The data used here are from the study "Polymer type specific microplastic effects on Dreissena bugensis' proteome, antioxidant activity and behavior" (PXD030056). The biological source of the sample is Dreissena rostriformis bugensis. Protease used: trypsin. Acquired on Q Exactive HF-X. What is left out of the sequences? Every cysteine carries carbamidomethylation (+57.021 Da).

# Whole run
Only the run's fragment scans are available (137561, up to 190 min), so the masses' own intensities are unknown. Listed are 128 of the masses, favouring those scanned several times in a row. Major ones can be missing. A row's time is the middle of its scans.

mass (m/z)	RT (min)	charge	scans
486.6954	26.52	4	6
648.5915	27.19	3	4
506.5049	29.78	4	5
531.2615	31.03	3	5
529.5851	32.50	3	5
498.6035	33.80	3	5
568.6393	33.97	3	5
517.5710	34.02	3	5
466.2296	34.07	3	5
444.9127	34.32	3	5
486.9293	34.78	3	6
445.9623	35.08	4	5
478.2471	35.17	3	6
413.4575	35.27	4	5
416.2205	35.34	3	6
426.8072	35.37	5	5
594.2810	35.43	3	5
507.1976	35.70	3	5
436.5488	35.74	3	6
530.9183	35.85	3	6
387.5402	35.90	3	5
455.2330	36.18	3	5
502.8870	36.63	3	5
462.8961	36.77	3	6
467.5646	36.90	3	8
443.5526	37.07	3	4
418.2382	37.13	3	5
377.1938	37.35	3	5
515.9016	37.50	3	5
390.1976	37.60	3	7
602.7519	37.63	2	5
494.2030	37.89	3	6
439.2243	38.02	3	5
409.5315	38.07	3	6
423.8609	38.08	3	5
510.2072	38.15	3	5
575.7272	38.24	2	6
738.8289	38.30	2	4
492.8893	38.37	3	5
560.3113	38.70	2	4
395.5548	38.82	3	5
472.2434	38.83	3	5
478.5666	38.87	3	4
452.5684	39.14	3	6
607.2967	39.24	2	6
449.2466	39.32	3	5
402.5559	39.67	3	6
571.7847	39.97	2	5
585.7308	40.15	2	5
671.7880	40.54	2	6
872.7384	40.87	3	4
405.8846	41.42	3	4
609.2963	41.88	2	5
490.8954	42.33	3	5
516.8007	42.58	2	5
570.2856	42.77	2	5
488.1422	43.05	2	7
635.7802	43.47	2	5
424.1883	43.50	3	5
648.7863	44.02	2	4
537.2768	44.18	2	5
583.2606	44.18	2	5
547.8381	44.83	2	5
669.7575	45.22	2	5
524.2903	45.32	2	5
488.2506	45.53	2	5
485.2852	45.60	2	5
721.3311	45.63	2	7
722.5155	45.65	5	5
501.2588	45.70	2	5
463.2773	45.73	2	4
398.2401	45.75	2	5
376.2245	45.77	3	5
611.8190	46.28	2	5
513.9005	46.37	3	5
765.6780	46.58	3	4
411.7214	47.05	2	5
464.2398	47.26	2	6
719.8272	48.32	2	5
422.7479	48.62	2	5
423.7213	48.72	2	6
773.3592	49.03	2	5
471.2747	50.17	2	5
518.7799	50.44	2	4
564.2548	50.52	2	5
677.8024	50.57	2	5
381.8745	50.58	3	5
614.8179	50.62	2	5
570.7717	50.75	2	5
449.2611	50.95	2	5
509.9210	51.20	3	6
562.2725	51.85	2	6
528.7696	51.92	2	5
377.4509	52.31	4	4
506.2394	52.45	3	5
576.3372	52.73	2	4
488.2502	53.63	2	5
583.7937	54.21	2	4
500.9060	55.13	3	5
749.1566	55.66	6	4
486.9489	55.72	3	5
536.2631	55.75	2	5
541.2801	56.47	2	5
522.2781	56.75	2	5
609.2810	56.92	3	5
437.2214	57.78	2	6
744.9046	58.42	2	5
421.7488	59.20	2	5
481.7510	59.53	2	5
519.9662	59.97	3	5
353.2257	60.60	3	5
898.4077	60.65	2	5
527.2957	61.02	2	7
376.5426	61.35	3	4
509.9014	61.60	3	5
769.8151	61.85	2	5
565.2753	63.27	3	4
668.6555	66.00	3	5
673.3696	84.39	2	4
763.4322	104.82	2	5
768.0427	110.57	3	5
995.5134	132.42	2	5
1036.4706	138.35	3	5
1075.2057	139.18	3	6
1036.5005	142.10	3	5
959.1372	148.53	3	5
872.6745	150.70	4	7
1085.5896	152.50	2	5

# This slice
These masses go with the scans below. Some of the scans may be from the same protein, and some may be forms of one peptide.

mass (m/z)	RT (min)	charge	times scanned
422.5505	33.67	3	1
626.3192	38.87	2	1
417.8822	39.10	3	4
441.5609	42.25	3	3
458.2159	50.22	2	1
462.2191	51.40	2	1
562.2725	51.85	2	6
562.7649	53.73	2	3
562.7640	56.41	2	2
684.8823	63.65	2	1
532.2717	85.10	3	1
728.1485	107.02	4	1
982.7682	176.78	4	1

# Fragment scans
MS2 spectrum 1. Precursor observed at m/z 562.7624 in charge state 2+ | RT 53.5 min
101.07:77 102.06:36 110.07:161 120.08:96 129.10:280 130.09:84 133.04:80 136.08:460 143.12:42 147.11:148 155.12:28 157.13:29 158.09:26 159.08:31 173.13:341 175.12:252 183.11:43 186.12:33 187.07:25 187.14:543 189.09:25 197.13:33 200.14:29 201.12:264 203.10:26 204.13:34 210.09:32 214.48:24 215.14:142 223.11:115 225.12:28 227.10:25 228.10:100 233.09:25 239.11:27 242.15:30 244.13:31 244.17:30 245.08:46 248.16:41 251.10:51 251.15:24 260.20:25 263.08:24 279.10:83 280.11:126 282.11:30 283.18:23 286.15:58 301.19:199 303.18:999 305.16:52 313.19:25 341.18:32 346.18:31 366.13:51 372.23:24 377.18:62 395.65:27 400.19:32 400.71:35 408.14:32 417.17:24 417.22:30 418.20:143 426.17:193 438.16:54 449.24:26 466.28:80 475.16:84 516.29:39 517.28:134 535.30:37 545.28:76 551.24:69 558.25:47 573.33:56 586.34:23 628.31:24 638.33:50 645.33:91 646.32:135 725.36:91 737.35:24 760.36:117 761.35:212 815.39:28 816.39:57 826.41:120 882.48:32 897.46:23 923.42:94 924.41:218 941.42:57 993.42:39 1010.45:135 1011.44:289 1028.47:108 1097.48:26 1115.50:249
Sequence: ISYDEVN[+0.9840]QR, probability 0.99
Peak annotations: 175.12 = y1 +R | 303.18 = y2 +Q | 418.20 = y3 +N[+0.9840] | 517.28 = y4 +V | 646.32 = y5 +E | 761.35 = y6 +D | 924.41 = y7 +Y | 1011.44 = y8 +S | 201.12 = b2 +IS | 158.09 = y1-NH3 | 286.15 = y2-NH3 | 400.19 = y3-H2O | 628.31 = y5-H2O | 993.42 = y8-H2O | 183.11 = b2-H2O | 346.18 = b3-H2O | 173.13 = a2 | 366.13 = SYD internal | 408.14 = YDE internal | 101.07 = imm. Q | 102.06 = imm. E | 136.08 = imm. Y

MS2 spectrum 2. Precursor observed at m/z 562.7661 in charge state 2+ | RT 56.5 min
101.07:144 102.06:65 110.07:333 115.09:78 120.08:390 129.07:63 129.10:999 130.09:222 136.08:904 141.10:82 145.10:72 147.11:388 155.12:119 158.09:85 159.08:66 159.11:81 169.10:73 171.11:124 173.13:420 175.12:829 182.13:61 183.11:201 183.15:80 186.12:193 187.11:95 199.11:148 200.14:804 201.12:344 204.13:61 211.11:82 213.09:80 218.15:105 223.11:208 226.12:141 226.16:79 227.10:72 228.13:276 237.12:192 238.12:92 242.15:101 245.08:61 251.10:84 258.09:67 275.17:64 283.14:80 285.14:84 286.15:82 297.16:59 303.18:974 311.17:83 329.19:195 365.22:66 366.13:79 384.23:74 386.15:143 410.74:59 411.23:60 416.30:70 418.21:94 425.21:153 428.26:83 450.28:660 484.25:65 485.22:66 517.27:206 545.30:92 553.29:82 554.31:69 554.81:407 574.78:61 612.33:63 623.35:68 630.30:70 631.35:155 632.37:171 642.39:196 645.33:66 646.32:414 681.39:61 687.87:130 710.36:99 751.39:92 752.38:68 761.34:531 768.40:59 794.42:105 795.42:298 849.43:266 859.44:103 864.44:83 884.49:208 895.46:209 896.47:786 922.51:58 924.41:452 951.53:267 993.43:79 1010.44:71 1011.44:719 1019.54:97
The same precursor as scan 1, but 3 min later. Recurring here: scan 1's y1, y2, y3, y4, y5, y6, y7 and y8.
Sequence: ISYDEVN[+0.9840]QR, probability 0.99
Peak annotations: 175.12 = y1 +R | 303.18 = y2 +Q | 418.21 = y3 +N[+0.9840] | 517.27 = y4 +V | 646.32 = y5 +E | 761.34 = y6 +D | 924.41 = y7 +Y | 1011.44 = y8 +S | 201.12 = b2 +IS | 158.09 = y1-NH3 | 286.15 = y2-NH3 | 993.43 = y8-H2O | 183.11 = b2-H2O | 173.13 = a2 | 366.13 = SYD internal | 101.07 = imm. Q | 102.06 = imm. E | 136.08 = imm. Y

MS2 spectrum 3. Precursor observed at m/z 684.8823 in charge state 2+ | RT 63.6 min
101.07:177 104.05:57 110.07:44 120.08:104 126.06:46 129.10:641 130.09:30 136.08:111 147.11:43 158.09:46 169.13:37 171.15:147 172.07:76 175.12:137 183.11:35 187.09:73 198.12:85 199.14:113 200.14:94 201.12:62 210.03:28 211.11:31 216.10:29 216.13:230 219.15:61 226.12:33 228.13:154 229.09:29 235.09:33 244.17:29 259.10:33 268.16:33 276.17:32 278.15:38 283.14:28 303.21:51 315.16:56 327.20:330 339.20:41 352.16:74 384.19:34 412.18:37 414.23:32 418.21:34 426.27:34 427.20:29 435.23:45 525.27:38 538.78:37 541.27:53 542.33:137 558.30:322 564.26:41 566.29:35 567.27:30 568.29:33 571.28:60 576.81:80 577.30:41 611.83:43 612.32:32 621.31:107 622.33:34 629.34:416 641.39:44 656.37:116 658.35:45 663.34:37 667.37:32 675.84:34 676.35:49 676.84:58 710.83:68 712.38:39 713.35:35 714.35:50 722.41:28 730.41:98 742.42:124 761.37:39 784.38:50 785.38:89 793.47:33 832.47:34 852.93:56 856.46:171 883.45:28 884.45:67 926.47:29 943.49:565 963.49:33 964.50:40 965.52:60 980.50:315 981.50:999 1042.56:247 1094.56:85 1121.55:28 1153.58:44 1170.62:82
Sequence: VVQVSNIAPNATR, probability 0.99
Peak annotations: 175.12 = y1 +R | 276.17 = y2 +T | 558.30 = y5 +PNA | 629.34 = y6 +A | 742.42 = y7 +I | 856.46 = y8 +N | 943.49 = y9 +S | 1042.56 = y10 +V | 1170.62 = y11 +Q | 199.14 = b2 +VV | 327.20 = b3 +Q | 426.27 = b4 +V | 158.09 = y1-NH3 | 541.27 = y5-NH3 | 926.47 = y9-NH3 | 1153.58 = y11-NH3 | 576.81 = y11-H2O++ | 577.30 = y11-NH3++ | 171.15 = a2 | 283.14 = APN internal | 315.16 = QVS internal | 384.19 = PNAT internal | 414.23 = VQVS internal | 101.07 = imm. Q
Looks chimeric with: GNSKPVAFMPYR [z=2] - 172.07 = b2 | 259.10 = b3 | 435.23 = y3 | 784.38 = y6 | 883.45 = y7 | 980.50 = y8

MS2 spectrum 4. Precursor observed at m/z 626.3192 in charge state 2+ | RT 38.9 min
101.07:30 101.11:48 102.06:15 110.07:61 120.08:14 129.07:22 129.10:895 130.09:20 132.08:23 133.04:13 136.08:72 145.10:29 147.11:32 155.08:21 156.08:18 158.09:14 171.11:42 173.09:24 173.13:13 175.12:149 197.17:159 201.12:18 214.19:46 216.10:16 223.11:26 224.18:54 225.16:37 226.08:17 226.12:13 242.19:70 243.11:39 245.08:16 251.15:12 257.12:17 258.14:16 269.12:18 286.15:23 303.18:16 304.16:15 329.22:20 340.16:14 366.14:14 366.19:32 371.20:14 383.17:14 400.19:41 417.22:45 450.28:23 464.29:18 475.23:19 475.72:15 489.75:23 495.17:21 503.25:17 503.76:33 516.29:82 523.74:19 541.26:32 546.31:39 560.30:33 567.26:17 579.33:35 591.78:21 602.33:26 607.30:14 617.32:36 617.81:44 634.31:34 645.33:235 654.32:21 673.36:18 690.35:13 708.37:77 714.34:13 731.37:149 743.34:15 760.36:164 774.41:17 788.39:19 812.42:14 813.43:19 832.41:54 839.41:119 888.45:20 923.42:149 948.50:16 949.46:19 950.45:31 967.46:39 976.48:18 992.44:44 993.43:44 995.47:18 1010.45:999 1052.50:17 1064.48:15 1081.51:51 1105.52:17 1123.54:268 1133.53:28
Sequence: KISYDEVNQR, probability 0.99
Peak annotations: 175.12 = y1 +R | 303.18 = y2 +Q | 417.22 = y3 +N | 516.29 = y4 +V | 645.33 = y5 +E | 760.36 = y6 +D | 923.42 = y7 +Y | 1010.45 = y8 +S | 1123.54 = y9 +I | 242.19 = b2 +KI | 329.22 = b3 +S | 607.30 = b5 +YD | 949.46 = b8 +EVN | 475.23 = b8++ | 158.09 = y1-NH3 | 286.15 = y2-NH3 | 400.19 = y3-NH3 | 992.44 = y8-H2O | 993.43 = y8-NH3 | 1105.52 = y9-H2O | 224.18 = b2-H2O | 225.16 = b2-NH3 | 101.11 = a1 | 214.19 = a2 | 617.32 = prec-H2O++ | 617.81 = prec-NH3++ | 173.13 = IS-CO internal | 201.12 = IS internal | 243.11 = NQ internal | 245.08 = DE internal | 495.17 = SYDE internal | 101.07 = imm. Q | 102.06 = imm. E | 136.08 = imm. Y

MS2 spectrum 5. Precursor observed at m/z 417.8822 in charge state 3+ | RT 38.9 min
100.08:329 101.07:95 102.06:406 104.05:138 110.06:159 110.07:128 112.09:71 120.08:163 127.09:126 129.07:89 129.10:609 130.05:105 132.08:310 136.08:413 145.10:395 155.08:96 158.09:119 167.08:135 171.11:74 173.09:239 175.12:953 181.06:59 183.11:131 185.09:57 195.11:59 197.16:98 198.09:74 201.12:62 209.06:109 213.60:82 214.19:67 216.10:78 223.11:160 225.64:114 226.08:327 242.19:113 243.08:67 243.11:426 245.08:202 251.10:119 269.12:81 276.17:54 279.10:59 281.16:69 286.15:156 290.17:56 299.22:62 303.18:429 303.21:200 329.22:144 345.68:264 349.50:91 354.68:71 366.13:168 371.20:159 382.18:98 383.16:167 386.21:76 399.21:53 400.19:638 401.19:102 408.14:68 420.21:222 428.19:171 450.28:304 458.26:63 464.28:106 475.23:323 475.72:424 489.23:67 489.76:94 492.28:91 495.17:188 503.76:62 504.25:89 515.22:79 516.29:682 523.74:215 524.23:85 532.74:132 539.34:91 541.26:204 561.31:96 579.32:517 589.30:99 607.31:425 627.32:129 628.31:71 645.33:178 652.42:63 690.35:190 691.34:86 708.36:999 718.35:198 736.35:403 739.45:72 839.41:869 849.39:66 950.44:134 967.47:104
The same neutral mass as scan 4, at another charge and at about the same time. Recurring here: that scan's b2, b3, b5, b8++, y1, y2, y4 and y5.
Sequence: KISYDEVNQR, probability 0.99
Peak annotations: 175.12 = y1 +R | 303.18 = y2 +Q | 516.29 = y4 +VN | 645.33 = y5 +E | 242.19 = b2 +KI | 329.22 = b3 +S | 492.28 = b4 +Y | 607.31 = b5 +D | 736.35 = b6 +E | 475.23 = b8++ +VN | 158.09 = y1-NH3 | 286.15 = y2-NH3 | 399.21 = y3-H2O | 400.19 = y3-NH3 | 627.32 = y5-H2O | 589.30 = b5-H2O | 718.35 = b6-H2O | 214.19 = a2 | 464.28 = a4 | 408.14 = YDE internal | 495.17 = SYDE internal | 101.07 = imm. Q | 102.06 = imm. E | 112.09 = imm. R-NH3 | 136.08 = imm. Y

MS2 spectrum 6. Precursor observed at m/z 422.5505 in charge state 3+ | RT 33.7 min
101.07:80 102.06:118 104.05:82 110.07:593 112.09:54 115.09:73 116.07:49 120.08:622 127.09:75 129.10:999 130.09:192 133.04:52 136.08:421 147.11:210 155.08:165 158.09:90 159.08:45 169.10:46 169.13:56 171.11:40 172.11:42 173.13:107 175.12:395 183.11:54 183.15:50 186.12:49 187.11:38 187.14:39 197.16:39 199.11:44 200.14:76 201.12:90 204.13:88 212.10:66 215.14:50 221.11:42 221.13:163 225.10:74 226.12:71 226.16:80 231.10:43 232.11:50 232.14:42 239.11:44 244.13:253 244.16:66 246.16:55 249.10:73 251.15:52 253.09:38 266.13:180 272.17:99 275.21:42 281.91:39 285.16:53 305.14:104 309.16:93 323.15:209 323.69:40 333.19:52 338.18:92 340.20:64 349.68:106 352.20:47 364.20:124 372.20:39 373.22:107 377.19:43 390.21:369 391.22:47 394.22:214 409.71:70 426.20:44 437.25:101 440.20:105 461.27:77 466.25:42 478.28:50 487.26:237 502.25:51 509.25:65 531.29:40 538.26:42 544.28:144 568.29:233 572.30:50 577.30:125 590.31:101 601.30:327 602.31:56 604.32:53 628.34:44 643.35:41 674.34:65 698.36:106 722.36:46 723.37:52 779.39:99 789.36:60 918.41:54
Sequence: KPGPGMPGGPGTGR, probability 0.99
Peak annotations: 175.12 = y1 +R | 232.14 = y2 +G | 333.19 = y3 +T | 390.21 = y4 +G | 487.26 = y5 +P | 244.13 = y5++ | 544.28 = y6 +G | 601.30 = y7 +G | 698.36 = y8 +P | 349.68 = y8++ | 226.16 = b2 +KP | 437.25 = b5 +GPG | 568.29 = b6 +M | 722.36 = b8 +PG | 779.39 = b9 +G | 158.09 = y1-NH3 | 372.20 = y4-H2O | 509.25 = b12-NH3++ | 212.10 = GPG internal | 309.16 = PGPG internal | 440.20 = PGPGM internal | 104.05 = imm. M | 112.09 = imm. R-NH3

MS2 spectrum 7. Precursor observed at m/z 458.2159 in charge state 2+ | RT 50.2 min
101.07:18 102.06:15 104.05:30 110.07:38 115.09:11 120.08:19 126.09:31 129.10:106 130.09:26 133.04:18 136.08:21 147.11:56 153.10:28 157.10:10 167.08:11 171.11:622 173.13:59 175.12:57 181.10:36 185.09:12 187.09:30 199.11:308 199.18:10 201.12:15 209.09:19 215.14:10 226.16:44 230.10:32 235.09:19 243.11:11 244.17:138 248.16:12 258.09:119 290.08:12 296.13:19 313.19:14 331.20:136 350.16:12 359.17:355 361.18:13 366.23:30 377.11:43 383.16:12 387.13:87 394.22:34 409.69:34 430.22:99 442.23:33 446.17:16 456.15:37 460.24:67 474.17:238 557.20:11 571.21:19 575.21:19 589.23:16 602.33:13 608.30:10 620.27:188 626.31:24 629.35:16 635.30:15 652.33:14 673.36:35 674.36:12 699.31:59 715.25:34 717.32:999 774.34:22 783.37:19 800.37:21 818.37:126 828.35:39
Sequence: PTPCESPK, probability 0.99
Peak annotations: 147.11 = y1 +K | 244.17 = y2 +P | 331.20 = y3 +S | 460.24 = y4 +E | 620.27 = y5 +C | 717.32 = y6 +P | 359.17 = y6++ | 818.37 = y7 +T | 409.69 = y7++ | 199.11 = b2 +PT | 129.10 = y1-H2O | 130.09 = y1-NH3 | 226.16 = y2-H2O | 313.19 = y3-H2O | 442.23 = y4-H2O | 699.31 = y6-H2O | 350.16 = y6-H2O++ | 800.37 = y7-H2O | 181.10 = b2-H2O | 171.11 = a2 | 157.10 = SP-CO internal | 167.08 = SP-H2O internal | 185.09 = SP internal | 230.10 = PC-CO internal | 258.09 = PC internal | 290.08 = CE internal | 377.11 = CES internal | 387.13 = PCE internal | 474.17 = PCES internal | 102.06 = imm. E | 133.04 = imm. C(cam)

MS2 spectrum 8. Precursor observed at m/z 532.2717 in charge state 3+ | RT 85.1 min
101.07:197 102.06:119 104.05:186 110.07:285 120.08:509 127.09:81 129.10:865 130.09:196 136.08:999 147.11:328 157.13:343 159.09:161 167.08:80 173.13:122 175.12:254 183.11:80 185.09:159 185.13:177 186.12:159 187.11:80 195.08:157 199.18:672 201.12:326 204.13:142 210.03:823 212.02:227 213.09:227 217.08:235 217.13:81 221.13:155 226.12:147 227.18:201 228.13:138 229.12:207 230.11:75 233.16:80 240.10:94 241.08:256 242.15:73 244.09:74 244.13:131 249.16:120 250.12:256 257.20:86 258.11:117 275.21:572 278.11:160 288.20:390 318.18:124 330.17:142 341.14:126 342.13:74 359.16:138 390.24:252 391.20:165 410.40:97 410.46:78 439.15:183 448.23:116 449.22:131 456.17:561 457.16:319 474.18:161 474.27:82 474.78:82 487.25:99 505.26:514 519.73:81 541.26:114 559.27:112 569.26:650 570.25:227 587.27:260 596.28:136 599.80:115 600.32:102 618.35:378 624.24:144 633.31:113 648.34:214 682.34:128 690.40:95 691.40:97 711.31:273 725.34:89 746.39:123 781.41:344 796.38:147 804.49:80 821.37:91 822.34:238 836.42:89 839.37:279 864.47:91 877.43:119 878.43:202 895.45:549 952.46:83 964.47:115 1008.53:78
Sequence: no peptide assigned

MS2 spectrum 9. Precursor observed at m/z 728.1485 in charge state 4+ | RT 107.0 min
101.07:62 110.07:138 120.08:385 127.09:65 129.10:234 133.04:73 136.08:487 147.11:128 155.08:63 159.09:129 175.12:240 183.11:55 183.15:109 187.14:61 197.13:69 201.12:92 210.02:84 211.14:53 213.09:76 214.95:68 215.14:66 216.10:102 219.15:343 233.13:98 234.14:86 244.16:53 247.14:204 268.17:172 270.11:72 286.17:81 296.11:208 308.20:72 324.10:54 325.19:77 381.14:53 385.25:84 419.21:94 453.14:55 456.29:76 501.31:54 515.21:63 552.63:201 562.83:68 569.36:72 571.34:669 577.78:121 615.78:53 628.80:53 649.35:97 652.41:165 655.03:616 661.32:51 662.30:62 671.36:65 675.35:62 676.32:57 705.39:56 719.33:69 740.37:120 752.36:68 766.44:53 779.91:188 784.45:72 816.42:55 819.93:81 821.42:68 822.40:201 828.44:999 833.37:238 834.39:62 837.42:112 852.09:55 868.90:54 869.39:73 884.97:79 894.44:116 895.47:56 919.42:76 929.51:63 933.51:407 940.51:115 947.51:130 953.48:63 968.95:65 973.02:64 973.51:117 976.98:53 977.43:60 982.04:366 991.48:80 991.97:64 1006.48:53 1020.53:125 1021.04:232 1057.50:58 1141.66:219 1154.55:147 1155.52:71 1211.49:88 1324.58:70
Sequence: LTALGLSQYPPLPSNTDPTKIEEIRR, probability 0.90
Peak annotations: 175.12 = y1 +R | 1141.66 = y9 | 571.34 = y9++ | 779.91 = y13++ | 828.44 = y14++ +P | 552.63 = y14+++ | 884.97 = y15++ +L | 933.51 = y16++ +P | 982.04 = y17++ +P | 655.03 = y17+++ | 215.14 = b2 +LT | 286.17 = b3 +A | 456.29 = b5 +LG | 569.36 = b6 +L | 784.45 = b8 +SQ | 947.51 = b9 +Y | 562.83 = y9-NH3++ | 819.93 = y14-NH3++ | 973.02 = y17-H2O++ | 973.51 = y17-NH3++ | 197.13 = b2-H2O | 268.17 = b3-H2O | 766.44 = b8-H2O | 929.51 = b9-H2O | 187.14 = a2 | 183.11 = LS-H2O internal | 183.15 = PL-CO internal | 201.12 = LS internal | 211.14 = PL internal | 213.09 = DP internal | 216.10 = SQ internal | 308.20 = PPL internal | 515.21 = PSNTD internal | 101.07 = imm. Q | 136.08 = imm. Y

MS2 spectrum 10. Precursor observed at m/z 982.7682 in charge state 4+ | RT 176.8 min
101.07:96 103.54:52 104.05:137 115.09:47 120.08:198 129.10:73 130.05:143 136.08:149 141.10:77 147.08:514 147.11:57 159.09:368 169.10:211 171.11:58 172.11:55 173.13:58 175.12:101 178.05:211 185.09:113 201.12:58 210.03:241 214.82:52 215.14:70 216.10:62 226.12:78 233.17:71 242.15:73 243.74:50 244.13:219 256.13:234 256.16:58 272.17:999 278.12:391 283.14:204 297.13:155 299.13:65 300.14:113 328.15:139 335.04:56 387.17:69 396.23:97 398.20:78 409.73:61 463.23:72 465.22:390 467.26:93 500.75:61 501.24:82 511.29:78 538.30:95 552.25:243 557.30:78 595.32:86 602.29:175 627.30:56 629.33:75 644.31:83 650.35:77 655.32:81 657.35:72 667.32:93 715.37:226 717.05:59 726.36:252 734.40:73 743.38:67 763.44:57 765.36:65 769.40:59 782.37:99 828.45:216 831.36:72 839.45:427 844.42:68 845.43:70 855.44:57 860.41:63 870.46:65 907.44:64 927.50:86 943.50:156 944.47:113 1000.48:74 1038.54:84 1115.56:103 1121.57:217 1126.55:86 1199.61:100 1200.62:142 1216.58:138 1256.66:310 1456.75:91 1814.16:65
Sequence: APQAVAGMLPGQPTWPSNVISQLQSIGGSQVIITNDPR, probability 0.90
Peak annotations: 175.12 = y1 +R | 272.17 = y2 +P | 501.24 = y4 +ND | 602.29 = y5 +T | 715.37 = y6 +I | 828.45 = y7 +I | 1256.66 = y12 | 169.10 = b2 +AP | 467.26 = b5 +QAV | 538.30 = b6 +A | 595.32 = b7 +G | 726.36 = b8 +M | 839.45 = b9 +L | 1121.57 = b12 +PGQ | 1200.62 = b13-H2O | 141.10 = a2 | 283.14 = PGQ internal | 299.13 = PSN internal | 396.23 = PQAV internal | 398.20 = PSNV internal | 511.29 = PSNVI internal | 667.32 = PGQPTW internal | 101.07 = imm. Q | 104.05 = imm. M | 159.09 = imm. W

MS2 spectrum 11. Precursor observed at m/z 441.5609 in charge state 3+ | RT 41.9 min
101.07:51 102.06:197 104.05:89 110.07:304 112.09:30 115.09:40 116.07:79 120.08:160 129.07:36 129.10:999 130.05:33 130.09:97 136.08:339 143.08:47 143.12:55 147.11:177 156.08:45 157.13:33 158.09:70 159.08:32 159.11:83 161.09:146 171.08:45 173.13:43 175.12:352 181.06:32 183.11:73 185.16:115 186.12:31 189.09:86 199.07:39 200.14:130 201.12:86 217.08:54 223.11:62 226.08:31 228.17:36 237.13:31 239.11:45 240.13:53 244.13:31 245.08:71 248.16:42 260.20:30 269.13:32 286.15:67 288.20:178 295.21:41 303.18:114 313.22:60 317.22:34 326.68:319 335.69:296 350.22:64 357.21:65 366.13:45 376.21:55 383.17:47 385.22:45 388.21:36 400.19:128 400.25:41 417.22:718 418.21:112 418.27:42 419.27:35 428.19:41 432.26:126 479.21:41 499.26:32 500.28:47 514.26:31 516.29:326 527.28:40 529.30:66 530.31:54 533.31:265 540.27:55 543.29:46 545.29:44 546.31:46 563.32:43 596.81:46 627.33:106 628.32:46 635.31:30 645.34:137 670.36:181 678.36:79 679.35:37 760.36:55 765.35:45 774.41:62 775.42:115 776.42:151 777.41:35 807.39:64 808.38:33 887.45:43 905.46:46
Compared with scan 5, this peptide measures about 71.04 Da heavier. The peaks in common include that scan's y1, y2, y4 and y5. Shifted by that mass: scan 5's b2 to 313.22 (b3 here), b3 to 400.25 (b4 here), b4 to 563.32 (b5 here), b5 to 678.36 (b6 here), b6 to 807.39 (b7 here).
Sequence: AKISYDEVNQR, probability 0.99
Peak annotations: 175.12 = y1 +R | 303.18 = y2 +Q | 417.22 = y3 +N | 516.29 = y4 +V | 645.34 = y5 +E | 760.36 = y6 +D | 200.14 = b2 +AK | 313.22 = b3 +I | 400.25 = b4 +S | 563.32 = b5 +Y | 678.36 = b6 +D | 807.39 = b7 +E | 158.09 = y1-NH3 | 286.15 = y2-NH3 | 400.19 = y3-NH3 | 499.26 = y4-NH3 | 627.33 = y5-H2O | 628.32 = y5-NH3 | 183.11 = b2-NH3 | 295.21 = b3-H2O | 479.21 = ISYD internal | 101.07 = imm. Q | 102.06 = imm. E | 112.09 = imm. R-NH3 | 136.08 = imm. Y

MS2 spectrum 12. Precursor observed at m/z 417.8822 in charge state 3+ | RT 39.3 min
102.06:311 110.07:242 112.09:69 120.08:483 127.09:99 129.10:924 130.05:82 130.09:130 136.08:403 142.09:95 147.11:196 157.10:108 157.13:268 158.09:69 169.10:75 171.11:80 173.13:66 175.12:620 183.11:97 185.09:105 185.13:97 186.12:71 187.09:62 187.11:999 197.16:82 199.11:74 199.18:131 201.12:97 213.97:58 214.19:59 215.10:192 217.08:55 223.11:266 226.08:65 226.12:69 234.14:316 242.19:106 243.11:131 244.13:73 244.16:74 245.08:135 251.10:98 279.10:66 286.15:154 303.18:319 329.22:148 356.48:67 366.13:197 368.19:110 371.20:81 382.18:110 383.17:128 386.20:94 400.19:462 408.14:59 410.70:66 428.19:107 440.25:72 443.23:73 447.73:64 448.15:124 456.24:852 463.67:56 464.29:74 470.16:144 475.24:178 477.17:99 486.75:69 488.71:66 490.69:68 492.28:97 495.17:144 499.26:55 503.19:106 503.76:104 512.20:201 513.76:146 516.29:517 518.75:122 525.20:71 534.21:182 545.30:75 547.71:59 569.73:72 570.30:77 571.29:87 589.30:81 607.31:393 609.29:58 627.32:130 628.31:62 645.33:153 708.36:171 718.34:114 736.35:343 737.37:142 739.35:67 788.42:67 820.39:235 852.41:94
The same precursor as scan 5 and at about the same time. Recurring here: scan 5's b4, b5, b6, b8++, y1, y2, y4 and y5.
Sequence: KISYDEVNQR, probability 0.99
Peak annotations: 175.12 = y1 +R | 303.18 = y2 +Q | 516.29 = y4 +VN | 645.33 = y5 +E | 242.19 = b2 +KI | 329.22 = b3 +S | 492.28 = b4 +Y | 607.31 = b5 +D | 736.35 = b6 +E | 475.24 = b8++ +VN | 158.09 = y1-NH3 | 286.15 = y2-NH3 | 400.19 = y3-NH3 | 499.26 = y4-NH3 | 627.32 = y5-H2O | 628.31 = y5-NH3 | 589.30 = b5-H2O | 718.34 = b6-H2O | 214.19 = a2 | 464.29 = a4 | 708.36 = a6 | 408.14 = YDE internal | 495.17 = SYDE internal | 102.06 = imm. E | 112.09 = imm. R-NH3 | 136.08 = imm. Y

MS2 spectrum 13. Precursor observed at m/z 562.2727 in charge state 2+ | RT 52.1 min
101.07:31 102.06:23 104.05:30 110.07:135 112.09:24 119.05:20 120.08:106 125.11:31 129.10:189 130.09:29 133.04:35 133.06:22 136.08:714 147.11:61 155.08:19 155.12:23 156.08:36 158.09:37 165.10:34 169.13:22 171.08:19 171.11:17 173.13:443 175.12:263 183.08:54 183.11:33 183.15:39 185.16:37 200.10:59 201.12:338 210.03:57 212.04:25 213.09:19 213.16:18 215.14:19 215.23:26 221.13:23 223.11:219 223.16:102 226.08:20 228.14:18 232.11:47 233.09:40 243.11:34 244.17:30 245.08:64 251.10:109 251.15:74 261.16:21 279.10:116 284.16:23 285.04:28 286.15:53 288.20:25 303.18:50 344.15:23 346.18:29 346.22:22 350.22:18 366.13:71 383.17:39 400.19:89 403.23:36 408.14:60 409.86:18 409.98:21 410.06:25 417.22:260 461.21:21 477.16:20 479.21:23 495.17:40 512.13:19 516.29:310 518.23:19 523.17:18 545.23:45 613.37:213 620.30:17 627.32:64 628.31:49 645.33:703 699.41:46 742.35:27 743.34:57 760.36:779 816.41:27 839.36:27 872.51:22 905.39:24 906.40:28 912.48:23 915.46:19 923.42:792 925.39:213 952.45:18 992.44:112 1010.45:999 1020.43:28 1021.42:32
Compared with scan 1, this peptide measures about 0.98 Da lighter. Shared peaks include scan 1's b2, y1 and y2. Moved by the same mass: that scan's y3 to 417.22, y4 to 516.29, y5 to 645.33, y6 to 760.36, y7 to 923.42.
Sequence: ISYDEVNQR, probability 0.99
Peak annotations: 175.12 = y1 +R | 303.18 = y2 +Q | 417.22 = y3 +N | 516.29 = y4 +V | 645.33 = y5 +E | 760.36 = y6 +D | 923.42 = y7 +Y | 1010.45 = y8 +S | 201.12 = b2 +IS | 479.21 = b4 +YD | 158.09 = y1-NH3 | 286.15 = y2-NH3 | 400.19 = y3-NH3 | 627.32 = y5-H2O | 628.31 = y5-NH3 | 742.35 = y6-H2O | 743.34 = y6-NH3 | 906.40 = y7-NH3 | 992.44 = y8-H2O | 183.11 = b2-H2O | 346.18 = b3-H2O | 461.21 = b4-H2O | 173.13 = a2 | 223.11 = SY-CO internal | 233.09 = SY-H2O internal | 243.11 = NQ internal | 245.08 = DE internal | 251.10 = SY internal | 279.10 = YD internal | 344.15 = DEV internal | 366.13 = SYD internal | 408.14 = YDE internal | 495.17 = SYDE internal | 101.07 = imm. Q | 102.06 = imm. E | 112.09 = imm. R-NH3 | 136.08 = imm. Y

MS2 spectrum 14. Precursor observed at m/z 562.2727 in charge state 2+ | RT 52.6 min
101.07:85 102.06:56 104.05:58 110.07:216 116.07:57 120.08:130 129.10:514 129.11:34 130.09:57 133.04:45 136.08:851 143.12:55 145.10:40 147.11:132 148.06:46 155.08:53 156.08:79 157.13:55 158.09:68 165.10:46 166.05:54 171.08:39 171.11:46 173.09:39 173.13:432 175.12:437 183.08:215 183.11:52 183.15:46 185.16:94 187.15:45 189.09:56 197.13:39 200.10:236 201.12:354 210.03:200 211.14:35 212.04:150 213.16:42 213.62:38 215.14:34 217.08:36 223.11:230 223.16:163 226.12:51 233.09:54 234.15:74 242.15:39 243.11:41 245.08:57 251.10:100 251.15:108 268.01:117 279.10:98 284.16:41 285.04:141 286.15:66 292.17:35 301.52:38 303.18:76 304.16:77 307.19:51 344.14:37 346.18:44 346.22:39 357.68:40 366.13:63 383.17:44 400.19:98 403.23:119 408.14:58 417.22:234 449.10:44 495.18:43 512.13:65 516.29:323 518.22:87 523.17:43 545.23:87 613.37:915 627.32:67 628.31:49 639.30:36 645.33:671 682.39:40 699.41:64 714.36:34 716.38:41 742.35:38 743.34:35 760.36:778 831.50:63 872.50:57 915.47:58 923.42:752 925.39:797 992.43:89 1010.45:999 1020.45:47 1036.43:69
Same precursor as scan 13. The peaks in common include that scan's y1, y2, y3, y4, y5, y6, y7 and y8.
Sequence: ISYDEVNQR, probability 0.99
Peak annotations: 175.12 = y1 +R | 303.18 = y2 +Q | 417.22 = y3 +N | 516.29 = y4 +V | 645.33 = y5 +E | 760.36 = y6 +D | 923.42 = y7 +Y | 1010.45 = y8 +S | 201.12 = b2 +IS | 158.09 = y1-NH3 | 286.15 = y2-NH3 | 400.19 = y3-NH3 | 627.32 = y5-H2O | 628.31 = y5-NH3 | 742.35 = y6-H2O | 743.34 = y6-NH3 | 992.43 = y8-H2O | 183.11 = b2-H2O | 346.18 = b3-H2O | 173.13 = a2 | 217.08 = DE-CO internal | 223.11 = SY-CO internal | 233.09 = SY-H2O internal | 243.11 = NQ internal | 245.08 = DE internal | 251.10 = SY internal | 279.10 = YD internal | 344.14 = DEV internal | 408.14 = YDE internal | 101.07 = imm. Q | 102.06 = imm. E | 129.11 = imm. R | 136.08 = imm. Y

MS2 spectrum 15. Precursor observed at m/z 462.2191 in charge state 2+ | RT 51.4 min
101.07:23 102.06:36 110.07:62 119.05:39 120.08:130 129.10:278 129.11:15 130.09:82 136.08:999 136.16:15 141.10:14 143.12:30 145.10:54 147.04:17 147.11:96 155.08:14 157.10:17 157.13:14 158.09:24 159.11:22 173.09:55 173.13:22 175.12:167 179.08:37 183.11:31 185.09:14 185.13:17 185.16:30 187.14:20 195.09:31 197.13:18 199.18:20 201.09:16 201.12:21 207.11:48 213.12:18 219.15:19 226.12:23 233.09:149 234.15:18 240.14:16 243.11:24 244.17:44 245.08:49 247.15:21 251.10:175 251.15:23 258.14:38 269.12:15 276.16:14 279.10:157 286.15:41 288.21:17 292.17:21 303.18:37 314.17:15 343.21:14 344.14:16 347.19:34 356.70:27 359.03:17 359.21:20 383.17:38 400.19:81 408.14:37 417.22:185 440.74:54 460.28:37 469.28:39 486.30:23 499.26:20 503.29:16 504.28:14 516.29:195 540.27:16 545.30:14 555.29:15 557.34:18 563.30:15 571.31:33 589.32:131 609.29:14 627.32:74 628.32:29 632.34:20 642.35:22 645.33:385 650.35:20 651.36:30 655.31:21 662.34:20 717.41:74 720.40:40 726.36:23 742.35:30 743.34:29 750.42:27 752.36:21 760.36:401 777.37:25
Relative to scan 13, the neutral mass is about 200.11 Da lighter. Shared peaks include that scan's y1, y2, y3, y4, y5 and y6. Moved by the same mass: scan 13's b4 to 279.10 (b2 here).
Sequence: YDEVNQR, probability 0.90
Peak annotations: 175.12 = y1 +R | 303.18 = y2 +Q | 417.22 = y3 +N | 516.29 = y4 +V | 645.33 = y5 +E | 760.36 = y6 +D | 279.10 = b2 +YD | 408.14 = b3 +E | 158.09 = y1-NH3 | 286.15 = y2-NH3 | 400.19 = y3-NH3 | 499.26 = y4-NH3 | 627.32 = y5-H2O | 742.35 = y6-H2O | 251.10 = a2 | 243.11 = NQ internal | 245.08 = DE internal | 344.14 = DEV internal | 101.07 = imm. Q | 102.06 = imm. E | 129.11 = imm. R | 136.08 = imm. Y

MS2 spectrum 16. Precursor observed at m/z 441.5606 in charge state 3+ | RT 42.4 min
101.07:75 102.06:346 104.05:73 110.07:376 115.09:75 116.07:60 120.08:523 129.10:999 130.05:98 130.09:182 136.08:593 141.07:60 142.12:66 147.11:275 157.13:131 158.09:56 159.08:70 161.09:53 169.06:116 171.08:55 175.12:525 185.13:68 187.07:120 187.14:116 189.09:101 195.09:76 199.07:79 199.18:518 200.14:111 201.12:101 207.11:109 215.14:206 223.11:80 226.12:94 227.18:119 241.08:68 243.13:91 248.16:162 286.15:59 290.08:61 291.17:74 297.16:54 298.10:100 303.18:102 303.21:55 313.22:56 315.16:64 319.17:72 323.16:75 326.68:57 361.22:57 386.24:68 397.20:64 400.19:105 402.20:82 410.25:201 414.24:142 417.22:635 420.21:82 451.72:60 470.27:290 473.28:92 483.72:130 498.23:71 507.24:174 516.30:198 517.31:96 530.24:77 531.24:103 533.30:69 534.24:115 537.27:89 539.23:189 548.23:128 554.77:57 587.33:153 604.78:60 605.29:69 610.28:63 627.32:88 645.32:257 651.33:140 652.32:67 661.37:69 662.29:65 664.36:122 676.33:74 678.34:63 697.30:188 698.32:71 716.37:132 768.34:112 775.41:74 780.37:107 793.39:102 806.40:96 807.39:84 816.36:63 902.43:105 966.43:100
Same precursor as scan 11 and at about the same time. Shared peaks include scan 11's b3, b6, b7, y1, y2, y3, y4 and y5.
Sequence: AKISYDEVNQR, probability 0.99
Peak annotations: 175.12 = y1 +R | 303.18 = y2 +Q | 417.22 = y3 +N | 516.30 = y4 +V | 645.32 = y5 +E | 323.16 = y5++ | 200.14 = b2 +AK | 313.22 = b3 +I | 678.34 = b6 +SYD | 807.39 = b7 +E | 158.09 = y1-NH3 | 286.15 = y2-NH3 | 400.19 = y3-NH3 | 627.32 = y5-H2O | 101.07 = imm. Q | 102.06 = imm. E | 136.08 = imm. Y

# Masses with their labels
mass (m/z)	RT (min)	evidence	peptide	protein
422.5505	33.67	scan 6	KPGPGMPGGPGTGR	RRM domain-containing protein (A0A9D4BGI1)
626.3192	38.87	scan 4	KISYDEVNQR	Mammalian ependymin-related protein 1 (A0A9D4KTT8)
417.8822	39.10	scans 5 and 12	KISYDEVNQR	Mammalian ependymin-related protein 1 (A0A9D4KTT8)
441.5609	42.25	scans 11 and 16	AKISYDEVNQR	Mammalian ependymin-related protein 1 (A0A9D4KTT8)
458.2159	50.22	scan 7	PTPCESPK	Mammalian ependymin-related protein 1 (A0A9D4KTT8)
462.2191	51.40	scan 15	YDEVNQR	Mammalian ependymin-related protein 1 (A0A9D4KTT8)
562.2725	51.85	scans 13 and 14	ISYDEVNQR	Mammalian ependymin-related protein 1 (A0A9D4KTT8)
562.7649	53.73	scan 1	ISYDEVN[+0.9840]QR	Mammalian ependymin-related protein 1 (A0A9D4KTT8)
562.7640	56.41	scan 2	ISYDEVN[+0.9840]QR	Mammalian ependymin-related protein 1 (A0A9D4KTT8)
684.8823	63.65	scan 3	VVQVSNIAPNATR	RRM domain-containing protein (A0A9D4BGI1)
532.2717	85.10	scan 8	unassigned	-
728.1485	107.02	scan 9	LTALGLSQYPPLPSNTDPTKIEEIRR	RRM domain-containing protein (A0A9D4BGI1)
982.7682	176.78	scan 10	APQAVAGMLPGQPTWPSNVISQLQSIGGSQVIITNDPR	RRM domain-containing protein (A0A9D4BGI1)

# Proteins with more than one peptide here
- Scans 1, 2, 4, 5, 7, 11, 12, 13, 14, 15 and 16: 5 peptides of Mammalian ependymin-related protein 1 (DPMN_088272, A0A9D4KTT8, Dreissena polymorpha). These scans cover residues 19-26 and 45-55 of its 150 residues.
- Scans 3, 6, 9 and 10: 4 peptides of RRM domain-containing protein (DPMN_081438, A0A9D4BGI1, Dreissena polymorpha). These scans cover residues 9-21, 100-163 and 383-396 of its 787 residues.